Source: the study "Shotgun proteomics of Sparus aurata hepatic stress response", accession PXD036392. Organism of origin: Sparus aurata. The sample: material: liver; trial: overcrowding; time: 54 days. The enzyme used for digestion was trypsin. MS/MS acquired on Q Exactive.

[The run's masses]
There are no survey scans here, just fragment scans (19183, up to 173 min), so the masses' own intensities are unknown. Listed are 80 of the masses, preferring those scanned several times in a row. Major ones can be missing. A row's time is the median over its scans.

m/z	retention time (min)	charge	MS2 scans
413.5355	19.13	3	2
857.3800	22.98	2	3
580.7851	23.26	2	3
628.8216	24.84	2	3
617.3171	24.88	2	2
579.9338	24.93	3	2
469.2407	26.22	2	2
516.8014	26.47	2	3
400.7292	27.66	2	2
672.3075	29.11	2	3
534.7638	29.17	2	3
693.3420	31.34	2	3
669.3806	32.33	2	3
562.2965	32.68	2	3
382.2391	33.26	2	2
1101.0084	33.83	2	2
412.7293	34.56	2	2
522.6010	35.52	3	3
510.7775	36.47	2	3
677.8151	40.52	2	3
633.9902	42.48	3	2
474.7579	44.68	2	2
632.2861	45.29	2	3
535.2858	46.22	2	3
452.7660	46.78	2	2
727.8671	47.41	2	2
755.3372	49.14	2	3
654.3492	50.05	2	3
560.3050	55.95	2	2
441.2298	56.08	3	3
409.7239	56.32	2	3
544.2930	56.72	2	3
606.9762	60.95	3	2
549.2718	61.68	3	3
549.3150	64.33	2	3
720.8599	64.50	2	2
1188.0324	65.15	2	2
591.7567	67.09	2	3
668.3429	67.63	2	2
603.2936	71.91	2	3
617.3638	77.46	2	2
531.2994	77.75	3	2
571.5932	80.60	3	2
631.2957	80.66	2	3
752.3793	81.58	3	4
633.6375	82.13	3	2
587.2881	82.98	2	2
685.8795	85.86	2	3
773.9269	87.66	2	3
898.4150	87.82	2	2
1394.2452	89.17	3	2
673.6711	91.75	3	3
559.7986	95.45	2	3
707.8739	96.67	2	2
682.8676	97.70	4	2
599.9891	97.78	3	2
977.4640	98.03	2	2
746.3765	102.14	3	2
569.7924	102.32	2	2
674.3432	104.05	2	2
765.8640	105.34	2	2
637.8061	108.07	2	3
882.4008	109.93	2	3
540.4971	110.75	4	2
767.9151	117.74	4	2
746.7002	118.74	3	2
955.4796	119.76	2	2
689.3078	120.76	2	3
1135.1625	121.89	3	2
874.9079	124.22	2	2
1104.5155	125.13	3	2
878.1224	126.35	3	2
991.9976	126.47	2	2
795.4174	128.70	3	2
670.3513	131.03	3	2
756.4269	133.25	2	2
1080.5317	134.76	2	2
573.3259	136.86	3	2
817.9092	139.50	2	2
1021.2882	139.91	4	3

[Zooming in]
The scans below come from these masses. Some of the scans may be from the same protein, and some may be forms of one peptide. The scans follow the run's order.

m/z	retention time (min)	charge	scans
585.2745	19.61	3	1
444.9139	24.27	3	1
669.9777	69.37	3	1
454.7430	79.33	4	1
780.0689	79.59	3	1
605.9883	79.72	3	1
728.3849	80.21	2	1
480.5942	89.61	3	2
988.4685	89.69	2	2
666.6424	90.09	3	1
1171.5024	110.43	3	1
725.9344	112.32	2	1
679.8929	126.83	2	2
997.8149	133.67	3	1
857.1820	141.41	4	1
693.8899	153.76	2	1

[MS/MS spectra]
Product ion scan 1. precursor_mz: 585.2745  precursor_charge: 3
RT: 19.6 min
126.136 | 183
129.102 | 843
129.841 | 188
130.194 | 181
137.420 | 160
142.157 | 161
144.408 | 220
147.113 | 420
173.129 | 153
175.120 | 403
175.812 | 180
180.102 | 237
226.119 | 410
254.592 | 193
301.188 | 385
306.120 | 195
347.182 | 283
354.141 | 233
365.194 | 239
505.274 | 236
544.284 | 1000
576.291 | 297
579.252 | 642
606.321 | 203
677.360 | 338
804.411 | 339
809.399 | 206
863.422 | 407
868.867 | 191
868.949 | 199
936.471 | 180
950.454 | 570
Call: HSEPQPQSGEATAATSR (99%)
From: Glycosylated lysosomal membrane protein (glmp, A0A671UIY0)
Labelled peaks: 175.120 [y1], 354.141 [b3], 505.274 [y5], 579.252 [b5], 606.321 [y6], 677.360 [y7], 863.422 [y9], 950.454 [y10]

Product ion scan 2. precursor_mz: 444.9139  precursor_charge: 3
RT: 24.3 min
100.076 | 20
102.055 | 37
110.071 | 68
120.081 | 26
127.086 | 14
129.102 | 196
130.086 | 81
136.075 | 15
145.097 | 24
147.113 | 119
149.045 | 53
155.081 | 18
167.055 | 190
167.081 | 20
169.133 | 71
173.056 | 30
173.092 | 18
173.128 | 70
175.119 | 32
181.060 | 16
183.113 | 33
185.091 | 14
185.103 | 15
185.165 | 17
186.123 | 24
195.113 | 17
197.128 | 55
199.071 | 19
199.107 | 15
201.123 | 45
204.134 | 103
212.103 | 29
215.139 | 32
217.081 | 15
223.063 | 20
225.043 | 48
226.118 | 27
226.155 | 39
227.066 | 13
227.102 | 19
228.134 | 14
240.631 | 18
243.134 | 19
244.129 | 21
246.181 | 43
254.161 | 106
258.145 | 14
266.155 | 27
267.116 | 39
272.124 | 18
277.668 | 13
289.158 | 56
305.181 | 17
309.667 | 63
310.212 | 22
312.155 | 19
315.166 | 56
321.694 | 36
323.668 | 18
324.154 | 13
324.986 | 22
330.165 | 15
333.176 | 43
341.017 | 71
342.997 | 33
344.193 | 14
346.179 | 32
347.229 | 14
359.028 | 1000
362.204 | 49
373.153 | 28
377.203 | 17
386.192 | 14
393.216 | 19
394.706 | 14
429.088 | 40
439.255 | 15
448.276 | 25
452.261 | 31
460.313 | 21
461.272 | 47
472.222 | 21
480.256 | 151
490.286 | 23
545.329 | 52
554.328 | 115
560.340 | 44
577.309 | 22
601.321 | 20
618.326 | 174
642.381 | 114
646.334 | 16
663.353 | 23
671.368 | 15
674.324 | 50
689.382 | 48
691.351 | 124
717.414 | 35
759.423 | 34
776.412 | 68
Call: PRPEPNPVIEGK (99%)
From: NADH dehydrogenase [ubiquinone] 1 alpha subcomplex subunit 8 (NDUFA8, A0A671XTE8)
Labelled peaks: 102.055 [imm(E)], 129.102 [y1-H2O], 130.086 [y1-NH3], 147.113 [y1], 186.123 [y2-H2O], 204.134 [y2], 240.631 [b4²⁺], 254.161 [b2], 289.158 [b5²⁺], 310.212 [PVI internal], 315.166 [y3-H2O], 321.694 [y6²⁺], 324.154 [PEP internal], 333.176 [y3], 346.179 [b6²⁺], 386.192 [b7-NH3²⁺], 394.706 [b7²⁺], 439.255 [PVIE internal], 452.261 [a4], 480.256 [b4], 545.329 [y5], 577.309 [b5], 642.381 [y6], 663.353 [a6], 674.324 [b6-NH3], 691.351 [b6]

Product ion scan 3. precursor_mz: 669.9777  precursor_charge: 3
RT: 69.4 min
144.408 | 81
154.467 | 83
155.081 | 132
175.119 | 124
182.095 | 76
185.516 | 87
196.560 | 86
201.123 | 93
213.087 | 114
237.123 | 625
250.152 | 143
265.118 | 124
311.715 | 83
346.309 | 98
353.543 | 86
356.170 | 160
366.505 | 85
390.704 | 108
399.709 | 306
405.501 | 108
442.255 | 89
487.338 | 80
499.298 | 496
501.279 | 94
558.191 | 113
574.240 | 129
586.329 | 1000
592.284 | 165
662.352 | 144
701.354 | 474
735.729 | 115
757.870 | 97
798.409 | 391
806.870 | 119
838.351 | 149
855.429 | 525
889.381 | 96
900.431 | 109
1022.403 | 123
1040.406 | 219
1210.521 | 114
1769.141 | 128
Call: TYFAHW[Dioxidation]SDLGPDSPQVR (85%); else another sequence or form (15%)
From: Alpha-2 globin (Q19LH2)
Labelled peaks: 155.081 [GP internal], 175.119 [y1], 213.087 [PD internal], 237.123 [a2], 250.152 [y4²⁺], 265.118 [b2], 356.170 [FAH internal], 390.704 [y7-H2O²⁺], 399.709 [y7²⁺], 499.298 [y4], 558.191 [HW[Dioxidation]SD internal], 574.240 [FAHW[Dioxidation] internal], 586.329 [y5], 701.354 [y6], 798.409 [y7], 838.351 [b6], 855.429 [y8], 1022.403 [b8-H2O], 1040.406 [b8], 1210.521 [b10]

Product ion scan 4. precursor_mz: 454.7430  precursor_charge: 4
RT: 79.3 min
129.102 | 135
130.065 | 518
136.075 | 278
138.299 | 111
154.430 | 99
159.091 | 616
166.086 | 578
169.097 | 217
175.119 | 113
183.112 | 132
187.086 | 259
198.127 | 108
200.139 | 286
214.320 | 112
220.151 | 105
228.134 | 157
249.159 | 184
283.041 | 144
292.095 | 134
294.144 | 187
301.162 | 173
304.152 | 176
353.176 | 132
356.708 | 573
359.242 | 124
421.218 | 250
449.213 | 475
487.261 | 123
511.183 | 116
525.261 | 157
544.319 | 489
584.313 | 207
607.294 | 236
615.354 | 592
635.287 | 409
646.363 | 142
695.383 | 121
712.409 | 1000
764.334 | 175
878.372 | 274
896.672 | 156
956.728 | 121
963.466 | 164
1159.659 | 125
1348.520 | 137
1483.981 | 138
Call: REYWENLLPASGRPK (99%)
From: Betaine--homocysteine S-methyltransferase 1-like (LOC115582329, A0A671UZA2)
Labelled peaks: 129.102 [y1-H2O], 136.075 [imm(Y)], 159.091 [imm(W)], 169.097 [PA internal], 200.139 [NL-CO internal], 228.134 [NL internal], 301.162 [SGR internal], 356.708 [y7²⁺], 421.218 [a3], 449.213 [b3], 544.319 [y5], 607.294 [a4], 615.354 [y6], 635.287 [b4], 695.383 [y7-NH3], 712.409 [y7], 764.334 [b5], 878.372 [b6]

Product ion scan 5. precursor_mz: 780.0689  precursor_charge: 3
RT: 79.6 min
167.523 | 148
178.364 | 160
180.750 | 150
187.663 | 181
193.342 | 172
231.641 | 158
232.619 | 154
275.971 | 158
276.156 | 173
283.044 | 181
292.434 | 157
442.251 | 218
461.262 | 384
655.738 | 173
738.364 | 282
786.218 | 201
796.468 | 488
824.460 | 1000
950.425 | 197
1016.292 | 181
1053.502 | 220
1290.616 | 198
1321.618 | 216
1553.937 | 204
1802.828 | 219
Call: GSEVVRPVPPPEEQVFTVDEK (60%); else another sequence or form (40%)
From: Peroxisomal carnitine O-octanoyltransferase (CROT, A0A671UQM5), if the peptide is right
Labelled peaks: 276.156 [y2], 461.262 [b9²⁺], 738.364 [y6], 796.468 [a8], 824.460 [b8]

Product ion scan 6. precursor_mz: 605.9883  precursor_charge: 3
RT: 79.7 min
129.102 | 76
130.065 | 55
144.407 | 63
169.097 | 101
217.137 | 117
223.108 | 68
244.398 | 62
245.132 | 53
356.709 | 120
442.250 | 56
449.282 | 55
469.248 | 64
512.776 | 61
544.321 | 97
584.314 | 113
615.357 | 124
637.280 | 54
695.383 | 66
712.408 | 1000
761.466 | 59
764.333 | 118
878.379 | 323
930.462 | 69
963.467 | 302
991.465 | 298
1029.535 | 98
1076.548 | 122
The same neutral mass as scan 4, in a different charge state and at about the same time. Recurring here: scan 4's b5, b6, y5, y6, y7 and y7²⁺.
Call: REYWENLLPASGRPK (90%)
From: Betaine--homocysteine S-methyltransferase 1-like (LOC115582329, A0A671UZA2)
Labelled peaks: 129.102 [y1-H2O], 169.097 [PA internal], 356.709 [y7²⁺], 469.248 [PASGR internal], 544.321 [y5], 615.357 [y6], 695.383 [y7-NH3], 712.408 [y7], 764.333 [b5], 878.379 [b6], 963.467 [a7], 991.465 [b7]

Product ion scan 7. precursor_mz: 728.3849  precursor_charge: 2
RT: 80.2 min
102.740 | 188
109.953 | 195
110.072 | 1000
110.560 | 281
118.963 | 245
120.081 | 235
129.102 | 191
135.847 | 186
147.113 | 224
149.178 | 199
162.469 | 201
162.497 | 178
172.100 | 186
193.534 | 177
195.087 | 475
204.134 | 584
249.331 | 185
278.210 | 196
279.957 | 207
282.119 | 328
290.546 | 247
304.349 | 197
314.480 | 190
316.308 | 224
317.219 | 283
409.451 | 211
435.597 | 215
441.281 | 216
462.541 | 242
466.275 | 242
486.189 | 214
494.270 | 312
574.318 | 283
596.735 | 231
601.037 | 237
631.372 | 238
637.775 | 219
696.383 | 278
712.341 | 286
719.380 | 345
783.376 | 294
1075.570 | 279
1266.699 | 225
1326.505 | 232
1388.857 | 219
Call: HGSVIM[Oxidation]AAVGEAIGK (99%)
From: Alpha-2 globin (Q19LH2)
Labelled peaks: 110.072 [imm(H)], 129.102 [y1-H2O], 147.113 [y1], 195.087 [b2], 204.134 [y2], 282.119 [b3], 317.219 [y3], 466.275 [a5], 494.270 [b5], 574.318 [y6], 696.383 [parent-CH4SO²⁺], 712.341 [b7], 719.380 [parent-H2O²⁺], 783.376 [b8], 1075.570 [y11]

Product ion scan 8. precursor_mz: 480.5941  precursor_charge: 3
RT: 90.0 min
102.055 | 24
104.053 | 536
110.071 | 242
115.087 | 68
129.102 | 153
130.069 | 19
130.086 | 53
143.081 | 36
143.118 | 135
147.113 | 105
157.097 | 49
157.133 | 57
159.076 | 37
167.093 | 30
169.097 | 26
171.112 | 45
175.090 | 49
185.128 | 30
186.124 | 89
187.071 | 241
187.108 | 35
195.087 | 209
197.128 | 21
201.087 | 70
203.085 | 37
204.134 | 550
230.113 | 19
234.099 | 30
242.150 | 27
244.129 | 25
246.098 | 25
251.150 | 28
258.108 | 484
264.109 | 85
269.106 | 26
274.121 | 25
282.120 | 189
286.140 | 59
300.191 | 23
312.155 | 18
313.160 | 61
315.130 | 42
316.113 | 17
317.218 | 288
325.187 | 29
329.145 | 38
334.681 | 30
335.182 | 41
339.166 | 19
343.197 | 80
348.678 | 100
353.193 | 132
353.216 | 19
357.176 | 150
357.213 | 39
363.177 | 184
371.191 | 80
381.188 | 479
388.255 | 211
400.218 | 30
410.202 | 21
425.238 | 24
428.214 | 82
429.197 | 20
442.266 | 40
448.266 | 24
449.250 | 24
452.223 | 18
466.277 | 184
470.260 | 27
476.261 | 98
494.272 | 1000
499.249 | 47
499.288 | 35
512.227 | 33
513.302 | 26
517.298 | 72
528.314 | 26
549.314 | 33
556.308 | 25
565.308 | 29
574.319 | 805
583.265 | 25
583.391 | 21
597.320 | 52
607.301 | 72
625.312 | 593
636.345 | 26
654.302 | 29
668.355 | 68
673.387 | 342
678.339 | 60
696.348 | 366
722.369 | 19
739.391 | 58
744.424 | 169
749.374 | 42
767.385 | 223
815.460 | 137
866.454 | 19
Relative to scan 7, this peptide measures about 15.99 Da lighter. Shared peaks include scan 7's b2, b3, b5, y1, y2, y3 and y6. Shifted by that mass: that scan's b7 to 696.348, b8 to 767.385.
Call: HGSVIMAAVGEAIGK (99%)
From: Alpha-2 globin (Q19LH2)
Labelled peaks: 102.055 [imm(E)], 104.053 [imm(M)], 110.071 [imm(H)], 115.087 [AA-CO internal], 129.102 [y1-H2O], 130.086 [y1-NH3], 143.081 [AA internal], 143.118 [AV-CO internal], 147.113 [y1], 157.097 [VG internal], 157.133 [AI-CO internal], 159.076 [GE-CO internal], 167.093 [a2], 171.112 [AV internal], 175.090 [MA-CO internal], 185.128 [AI internal], 186.124 [y2-H2O], 187.071 [GE internal], 187.108 [y2-NH3], 195.087 [b2], 201.087 [EA internal], 203.085 [MA internal], 204.134 [y2], 242.150 [AAV internal], 244.129 [GSV internal], 258.108 [GEA internal], 264.109 [b3-H2O], 274.121 [MAA internal], 282.120 [b3], 286.140 [VGE internal], 300.191 [y3-NH3], 313.160 [b6²⁺], 317.218 [y3], 348.678 [b7²⁺], 353.193 [a4], 357.176 [AVGE internal], 357.213 [GSVI internal], 363.177 [b4-H2O], 371.191 [GEAI internal], 381.188 [b4], 388.255 [y4], 466.277 [a5], 476.261 [b5-H2O], 494.272 [b5], 499.288 [y5-H2O], 517.298 [y5], 556.308 [y6-H2O], 574.319 [y6], 597.320 [a6], 607.301 [b6-H2O], 625.312 [b6], 668.355 [a7], 673.387 [y7], 678.339 [b7-H2O], 696.348 [b7], 739.391 [a8], 744.424 [y8], 749.374 [b8-H2O], 767.385 [b8], 815.460 [y9], 866.454 [b9]

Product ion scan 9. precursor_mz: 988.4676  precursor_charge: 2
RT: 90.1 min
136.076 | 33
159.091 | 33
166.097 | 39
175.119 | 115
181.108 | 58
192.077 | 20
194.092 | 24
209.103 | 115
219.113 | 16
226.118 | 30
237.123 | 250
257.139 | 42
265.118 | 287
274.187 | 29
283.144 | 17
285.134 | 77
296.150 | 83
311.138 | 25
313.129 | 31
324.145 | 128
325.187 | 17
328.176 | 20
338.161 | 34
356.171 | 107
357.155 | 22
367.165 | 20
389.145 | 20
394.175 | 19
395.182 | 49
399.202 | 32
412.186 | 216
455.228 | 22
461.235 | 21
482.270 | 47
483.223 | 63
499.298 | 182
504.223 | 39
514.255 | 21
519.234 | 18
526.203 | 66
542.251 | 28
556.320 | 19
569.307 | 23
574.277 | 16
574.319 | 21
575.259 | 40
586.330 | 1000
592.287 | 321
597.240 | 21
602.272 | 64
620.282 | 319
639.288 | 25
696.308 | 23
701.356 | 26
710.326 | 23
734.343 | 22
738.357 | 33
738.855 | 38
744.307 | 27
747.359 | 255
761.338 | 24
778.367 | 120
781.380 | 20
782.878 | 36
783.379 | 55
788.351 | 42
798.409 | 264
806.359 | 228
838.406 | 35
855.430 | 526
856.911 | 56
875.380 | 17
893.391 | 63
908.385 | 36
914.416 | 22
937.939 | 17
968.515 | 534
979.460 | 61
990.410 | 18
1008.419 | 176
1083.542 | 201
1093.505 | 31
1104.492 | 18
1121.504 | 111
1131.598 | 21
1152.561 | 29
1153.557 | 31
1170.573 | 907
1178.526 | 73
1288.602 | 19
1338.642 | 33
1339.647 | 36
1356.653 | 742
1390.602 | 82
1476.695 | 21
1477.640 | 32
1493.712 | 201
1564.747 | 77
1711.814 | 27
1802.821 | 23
Compared with scan 3, this peptide measures about 31.99 Da lighter. Recurring here: that scan's b2, y1, y4, y5, y6, y7 and y8. Shifted by that mass: scan 3's b6 to 806.359, b8 to 1008.419, b10 to 1178.526.
Call: TYFAHWSDLGPDSPQVR (99%)
From: Alpha-2 globin (Q19LH2)
Labelled peaks: 136.076 [imm(Y)], 159.091 [imm(W)], 175.119 [y1], 181.108 [AH-CO internal], 209.103 [AH internal], 219.113 [FA internal], 226.118 [PQ internal], 237.123 [a2], 265.118 [b2], 274.187 [y2], 283.144 [YF-CO internal], 296.150 [HW-CO internal], 311.138 [YF internal], 324.145 [HW internal], 325.187 [PQV internal], 389.145 [WSD internal], 394.175 [b3-H2O], 395.182 [AHW internal], 412.186 [b3], 455.228 [a4], 482.270 [y4-NH3], 483.223 [b4], 499.298 [y4], 519.234 [YFAH internal], 526.203 [HWSD internal], 542.251 [FAHW internal], 569.307 [y5-NH3], 586.330 [y5], 592.287 [a5], 602.272 [b5-H2O], 620.282 [b5], 701.356 [y6], 738.357 [y13-H2O²⁺], 738.855 [y13-H2O²⁺ isotope], 747.359 [y13²⁺], 778.367 [a6], 781.380 [y7-NH3], 782.878 [y14²⁺], 783.379 [y14²⁺ isotope], 788.351 [b6-H2O], 798.409 [y7], 806.359 [b6], 838.406 [y8-NH3], 855.430 [y8], 875.380 [b7-H2O], 893.391 [b7], 937.939 [y16²⁺], 968.515 [y9], 979.460 [parent-H2O²⁺], 990.410 [b8-H2O], 1008.419 [b8], 1083.542 [y10], 1093.505 [a9], 1121.504 [b9], 1152.561 [y11-H2O], 1153.557 [y11-NH3], 1170.573 [y11], 1178.526 [b10], 1338.642 [y12-H2O], 1339.647 [y12-H2O isotope], 1356.653 [y12], 1390.602 [b12], 1476.695 [y13-NH3], 1477.640 [b13], 1493.712 [y13], 1564.747 [y14], 1711.814 [y15]
Further peaks fit a co-eluting peptide: HFAGFGNISTNAAIIANEK, 2+, precursor 988.01. Ions: 285.134 [b2], 356.171 [b3], 461.235 [y4], 574.319 [y5], 1131.598 [y11], 1288.602 [b13]

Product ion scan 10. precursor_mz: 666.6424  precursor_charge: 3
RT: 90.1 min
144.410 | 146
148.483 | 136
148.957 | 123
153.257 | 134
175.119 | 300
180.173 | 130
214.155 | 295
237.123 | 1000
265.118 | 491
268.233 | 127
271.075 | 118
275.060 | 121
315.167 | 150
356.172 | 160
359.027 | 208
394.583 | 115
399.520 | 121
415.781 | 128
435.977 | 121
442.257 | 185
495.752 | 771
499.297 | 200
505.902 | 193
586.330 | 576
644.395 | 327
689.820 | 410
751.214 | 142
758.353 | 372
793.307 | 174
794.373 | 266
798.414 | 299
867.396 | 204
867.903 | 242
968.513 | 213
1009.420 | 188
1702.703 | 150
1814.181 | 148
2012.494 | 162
Compared with scan 9, this peptide measures about 21.98 Da heavier. Recurring here: that scan's b2, y1, y4, y5, y7 and y9. Moved by the same mass, divided by the ion's charge: that scan's y13²⁺ to 758.353.
Call: TYFAHWSDLGPDSPQVR, carrying a sodium ion in place of a proton (+21.982 Da) at an undetermined site (90%)
From: Alpha-2 globin (Q19LH2)
Labelled peaks: 175.119 [y1], 237.123 [a2], 265.118 [b2], 356.172 [FAH internal], 499.297 [y4], 586.330 [y5], 689.820 [y12²⁺], 758.353 [y13²⁺], 798.414 [y7], 867.396 [y15²⁺], 867.903 [y15²⁺ isotope], 968.513 [y9]

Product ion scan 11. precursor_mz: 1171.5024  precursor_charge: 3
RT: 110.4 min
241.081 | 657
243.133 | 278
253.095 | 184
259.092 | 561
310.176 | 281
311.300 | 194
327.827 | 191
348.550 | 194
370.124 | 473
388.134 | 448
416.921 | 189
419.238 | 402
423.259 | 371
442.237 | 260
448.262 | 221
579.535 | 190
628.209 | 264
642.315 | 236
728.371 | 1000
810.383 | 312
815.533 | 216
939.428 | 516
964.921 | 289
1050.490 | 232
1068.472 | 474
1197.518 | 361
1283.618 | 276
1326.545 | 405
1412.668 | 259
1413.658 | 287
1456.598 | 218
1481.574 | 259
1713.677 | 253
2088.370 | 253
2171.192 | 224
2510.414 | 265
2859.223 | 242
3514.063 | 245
Call: YVRPPDPSEELEEEEEEEEEEEEEELYK (90%)
From: ubiquitinyl hydrolase 1 (USP11, A0A671YQR4)
Labelled peaks: 241.081 [EE-H2O internal], 243.133 [EL internal], 259.092 [EE internal], 310.176 [y2], 370.124 [EEE-H2O internal], 388.134 [EEE internal], 419.238 [b3], 423.259 [y3], 642.315 [b11²⁺], 728.371 [b6], 810.383 [y6], 939.428 [y7], 964.921 [b16²⁺], 1068.472 [y8], 1197.518 [y9], 1283.618 [b11], 1326.545 [y10], 1412.668 [b12], 1713.677 [y13]

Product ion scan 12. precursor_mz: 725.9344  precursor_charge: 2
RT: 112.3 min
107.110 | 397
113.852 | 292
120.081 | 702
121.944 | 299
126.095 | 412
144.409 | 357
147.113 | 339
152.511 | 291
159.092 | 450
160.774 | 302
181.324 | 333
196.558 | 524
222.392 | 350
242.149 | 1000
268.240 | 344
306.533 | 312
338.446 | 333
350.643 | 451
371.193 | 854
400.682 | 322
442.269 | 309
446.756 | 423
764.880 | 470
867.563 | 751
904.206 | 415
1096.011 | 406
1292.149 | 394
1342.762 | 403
Call: IQEVNPLLNAVIK (90%)
From: Fatty acid amide hydrolase 2b (faah2b, A0A671UG04)
Labelled peaks: 147.113 [y1], 242.149 [b2], 371.193 [b3], 867.563 [y8]

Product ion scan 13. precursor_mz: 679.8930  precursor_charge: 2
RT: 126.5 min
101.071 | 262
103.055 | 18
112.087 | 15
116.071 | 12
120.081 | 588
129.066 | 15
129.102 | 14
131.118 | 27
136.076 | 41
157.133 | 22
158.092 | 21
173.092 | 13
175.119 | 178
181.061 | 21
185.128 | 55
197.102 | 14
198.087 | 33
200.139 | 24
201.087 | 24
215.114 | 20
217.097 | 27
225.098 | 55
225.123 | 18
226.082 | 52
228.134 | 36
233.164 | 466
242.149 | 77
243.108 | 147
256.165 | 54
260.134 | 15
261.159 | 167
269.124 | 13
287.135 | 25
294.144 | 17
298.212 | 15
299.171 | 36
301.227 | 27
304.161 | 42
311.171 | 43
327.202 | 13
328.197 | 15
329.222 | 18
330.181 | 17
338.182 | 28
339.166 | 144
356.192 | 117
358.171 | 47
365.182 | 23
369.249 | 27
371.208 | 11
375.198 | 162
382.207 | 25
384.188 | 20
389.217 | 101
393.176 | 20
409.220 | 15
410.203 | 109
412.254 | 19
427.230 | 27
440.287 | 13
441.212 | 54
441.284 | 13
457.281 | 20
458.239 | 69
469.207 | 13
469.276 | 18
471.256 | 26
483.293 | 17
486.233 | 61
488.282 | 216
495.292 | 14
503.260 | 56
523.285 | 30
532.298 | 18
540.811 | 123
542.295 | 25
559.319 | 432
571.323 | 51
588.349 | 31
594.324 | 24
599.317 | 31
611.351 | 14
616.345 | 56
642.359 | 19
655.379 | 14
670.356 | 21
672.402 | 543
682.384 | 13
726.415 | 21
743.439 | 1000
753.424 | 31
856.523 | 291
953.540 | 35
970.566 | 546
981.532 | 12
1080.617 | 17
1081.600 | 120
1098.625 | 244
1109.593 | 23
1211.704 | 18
Call: FLQNLALALAER (99%)
From: Alpha-2 globin (Q19LH2)
Labelled peaks: 101.071 [imm(Q)], 112.087 [imm(R-NH3)], 120.081 [imm(F)], 157.133 [LA-CO internal], 158.092 [y1-NH3], 173.092 [AE-CO internal], 175.119 [y1], 185.128 [LA internal], 200.139 [NL-CO internal], 201.087 [AE internal], 215.114 [QN-CO internal], 228.134 [NL internal], 233.164 [a2], 242.149 [LQ internal], 243.108 [QN internal], 256.165 [ALA internal], 261.159 [b2], 287.135 [y2-NH3], 298.212 [LAL internal], 299.171 [NLA internal], 304.161 [y2], 356.192 [LQN internal], 358.171 [y3-NH3], 369.249 [LALA internal], 371.208 [b3-H2O], 375.198 [y3], 389.217 [b3], 412.254 [NLAL internal], 427.230 [QNLA internal], 469.276 [LQNL internal], 471.256 [y4-NH3], 486.233 [b4-NH3], 488.282 [y4], 503.260 [b4], 540.811 [y10-H2O²⁺], 542.295 [y5-NH3], 559.319 [y5], 588.349 [a5], 599.317 [b5-NH3], 616.345 [b5], 655.379 [y6-NH3], 670.356 [b6-NH3], 672.402 [y6], 726.415 [y7-NH3], 743.439 [y7], 856.523 [y8], 953.540 [y9-NH3], 970.566 [y9], 1080.617 [y10-H2O], 1081.600 [y10-NH3], 1098.625 [y10], 1211.704 [y11]

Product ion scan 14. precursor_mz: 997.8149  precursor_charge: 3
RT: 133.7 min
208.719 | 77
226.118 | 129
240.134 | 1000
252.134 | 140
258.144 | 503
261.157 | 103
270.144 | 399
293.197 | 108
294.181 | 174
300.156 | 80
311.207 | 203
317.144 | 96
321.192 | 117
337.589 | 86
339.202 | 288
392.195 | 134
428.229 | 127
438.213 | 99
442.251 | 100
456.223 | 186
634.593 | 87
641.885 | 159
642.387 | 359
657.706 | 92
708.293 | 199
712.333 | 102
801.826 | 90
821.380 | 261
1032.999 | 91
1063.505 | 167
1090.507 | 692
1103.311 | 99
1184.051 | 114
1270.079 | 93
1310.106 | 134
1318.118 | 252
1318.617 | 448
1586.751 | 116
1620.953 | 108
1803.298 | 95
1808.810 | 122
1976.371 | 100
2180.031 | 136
Call: GLSVPATWPQFTSSGHQFLEINSDMNK (90%)
From: Carboxylic ester hydrolase (CEL, A0A671YWI1)
Labelled peaks: 226.118 [PQ internal], 240.134 [b3-H2O], 252.134 [PAT-H2O internal], 258.144 [b3], 261.157 [y2], 270.144 [PAT internal], 339.202 [b4-H2O], 392.195 [y3], 456.223 [PATW internal], 708.293 [y6], 821.380 [y7], 1063.505 [y9], 1090.507 [y19²⁺], 1318.118 [y23²⁺], 1318.617 [y23²⁺ isotope], 2180.031 [y19]

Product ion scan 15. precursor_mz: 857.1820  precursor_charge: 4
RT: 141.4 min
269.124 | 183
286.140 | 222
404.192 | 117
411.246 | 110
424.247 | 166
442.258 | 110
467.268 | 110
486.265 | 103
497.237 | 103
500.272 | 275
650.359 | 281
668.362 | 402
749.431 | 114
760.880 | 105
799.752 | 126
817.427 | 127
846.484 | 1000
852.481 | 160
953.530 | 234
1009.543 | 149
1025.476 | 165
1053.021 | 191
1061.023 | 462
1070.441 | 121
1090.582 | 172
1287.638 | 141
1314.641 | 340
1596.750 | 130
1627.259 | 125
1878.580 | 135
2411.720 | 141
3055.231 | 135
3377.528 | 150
Call: VGTLGFLSTGDSGIPGNYGLWDQHTAIAWVHR (60%); else another sequence or form (40%)
From: Carboxylic ester hydrolase (CEL, A0A671YWI1), if the peptide is right
Labelled peaks: 269.124 [PGN internal], 411.246 [y3], 668.362 [y5], 852.481 [y7], 953.530 [y8], 1061.023 [y18²⁺], 1090.582 [y9]

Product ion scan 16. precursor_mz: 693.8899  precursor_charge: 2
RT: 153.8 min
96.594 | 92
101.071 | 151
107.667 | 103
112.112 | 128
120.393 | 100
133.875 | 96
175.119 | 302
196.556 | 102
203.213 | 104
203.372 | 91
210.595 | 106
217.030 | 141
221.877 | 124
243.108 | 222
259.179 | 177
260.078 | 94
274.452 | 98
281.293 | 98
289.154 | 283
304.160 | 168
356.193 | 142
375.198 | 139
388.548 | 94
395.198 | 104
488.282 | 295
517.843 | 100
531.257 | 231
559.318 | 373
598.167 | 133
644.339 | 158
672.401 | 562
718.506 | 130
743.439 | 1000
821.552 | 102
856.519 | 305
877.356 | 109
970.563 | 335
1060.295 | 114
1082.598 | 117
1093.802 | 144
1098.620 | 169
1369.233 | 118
Compared with scan 13, the neutral mass is about 27.99 Da heavier. Recurring here: that scan's y3, y4, y5, y6, y7, y8, y9 and y10. Moved by the same mass: scan 13's b2 to 289.154, b4 to 531.257, b5 to 644.339.
Call: [Formyl]-FLQNLALALAER (85%); else another sequence or form (15%)
From: Alpha-2 globin (Q19LH2)
Labelled peaks: 101.071 [imm(Q)], 175.119 [y1], 243.108 [QN internal], 289.154 [b2], 304.160 [y2], 356.193 [LQN internal], 375.198 [y3], 488.282 [y4], 531.257 [b4], 559.318 [y5], 644.339 [b5], 672.401 [y6], 743.439 [y7], 856.519 [y8], 970.563 [y9], 1098.620 [y10]

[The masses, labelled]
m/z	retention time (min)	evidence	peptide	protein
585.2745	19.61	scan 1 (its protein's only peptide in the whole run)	HSEPQPQSGEATAATSR	glmp (rests on one peptide)
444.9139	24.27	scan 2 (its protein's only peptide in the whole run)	PRPEPNPVIEGK	NDUFA8 (rests on one peptide)
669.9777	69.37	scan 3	TYFAHW[Dioxidation]SDLGPDSPQVR	Alpha-2 globin (Q19LH2)
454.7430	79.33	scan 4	REYWENLLPASGRPK	Betaine--homocysteine S-methyltransferase 1-like (A0A671UZA2)
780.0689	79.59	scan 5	GSEVVRPVPPPEEQVFTVDEK (uncertain)	CROT, if the peptide is right
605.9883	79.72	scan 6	REYWENLLPASGRPK	Betaine--homocysteine S-methyltransferase 1-like (A0A671UZA2)
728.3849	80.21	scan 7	HGSVIM[Oxidation]AAVGEAIGK	Alpha-2 globin (Q19LH2)
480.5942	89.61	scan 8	HGSVIMAAVGEAIGK	Alpha-2 globin (Q19LH2)
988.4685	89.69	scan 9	TYFAHWSDLGPDSPQVR	Alpha-2 globin (Q19LH2)
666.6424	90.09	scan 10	TYFAHWSDLGPDSPQVR with a sodium ion in place of a proton (+21.982 Da) (unlocalised)	Alpha-2 globin (Q19LH2)
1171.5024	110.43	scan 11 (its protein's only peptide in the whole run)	YVRPPDPSEELEEEEEEEEEEEEEELYK	USP11 (rests on one peptide)
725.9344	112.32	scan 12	IQEVNPLLNAVIK	faah2b
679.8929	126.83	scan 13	FLQNLALALAER	Alpha-2 globin (Q19LH2)
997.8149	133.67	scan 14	GLSVPATWPQFTSSGHQFLEINSDMNK	CEL
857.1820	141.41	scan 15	VGTLGFLSTGDSGIPGNYGLWDQHTAIAWVHR (uncertain)	CEL, if the peptide is right
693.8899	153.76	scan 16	[Formyl]-FLQNLALALAER	Alpha-2 globin (Q19LH2)

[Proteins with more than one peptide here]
- Scans 3, 7, 8, 9, 10, 13 and 16: 3 peptides of Alpha-2 globin (Q19LH2). These scans cover residues 42-58, 60-74 and 130-141 of its 143 residues.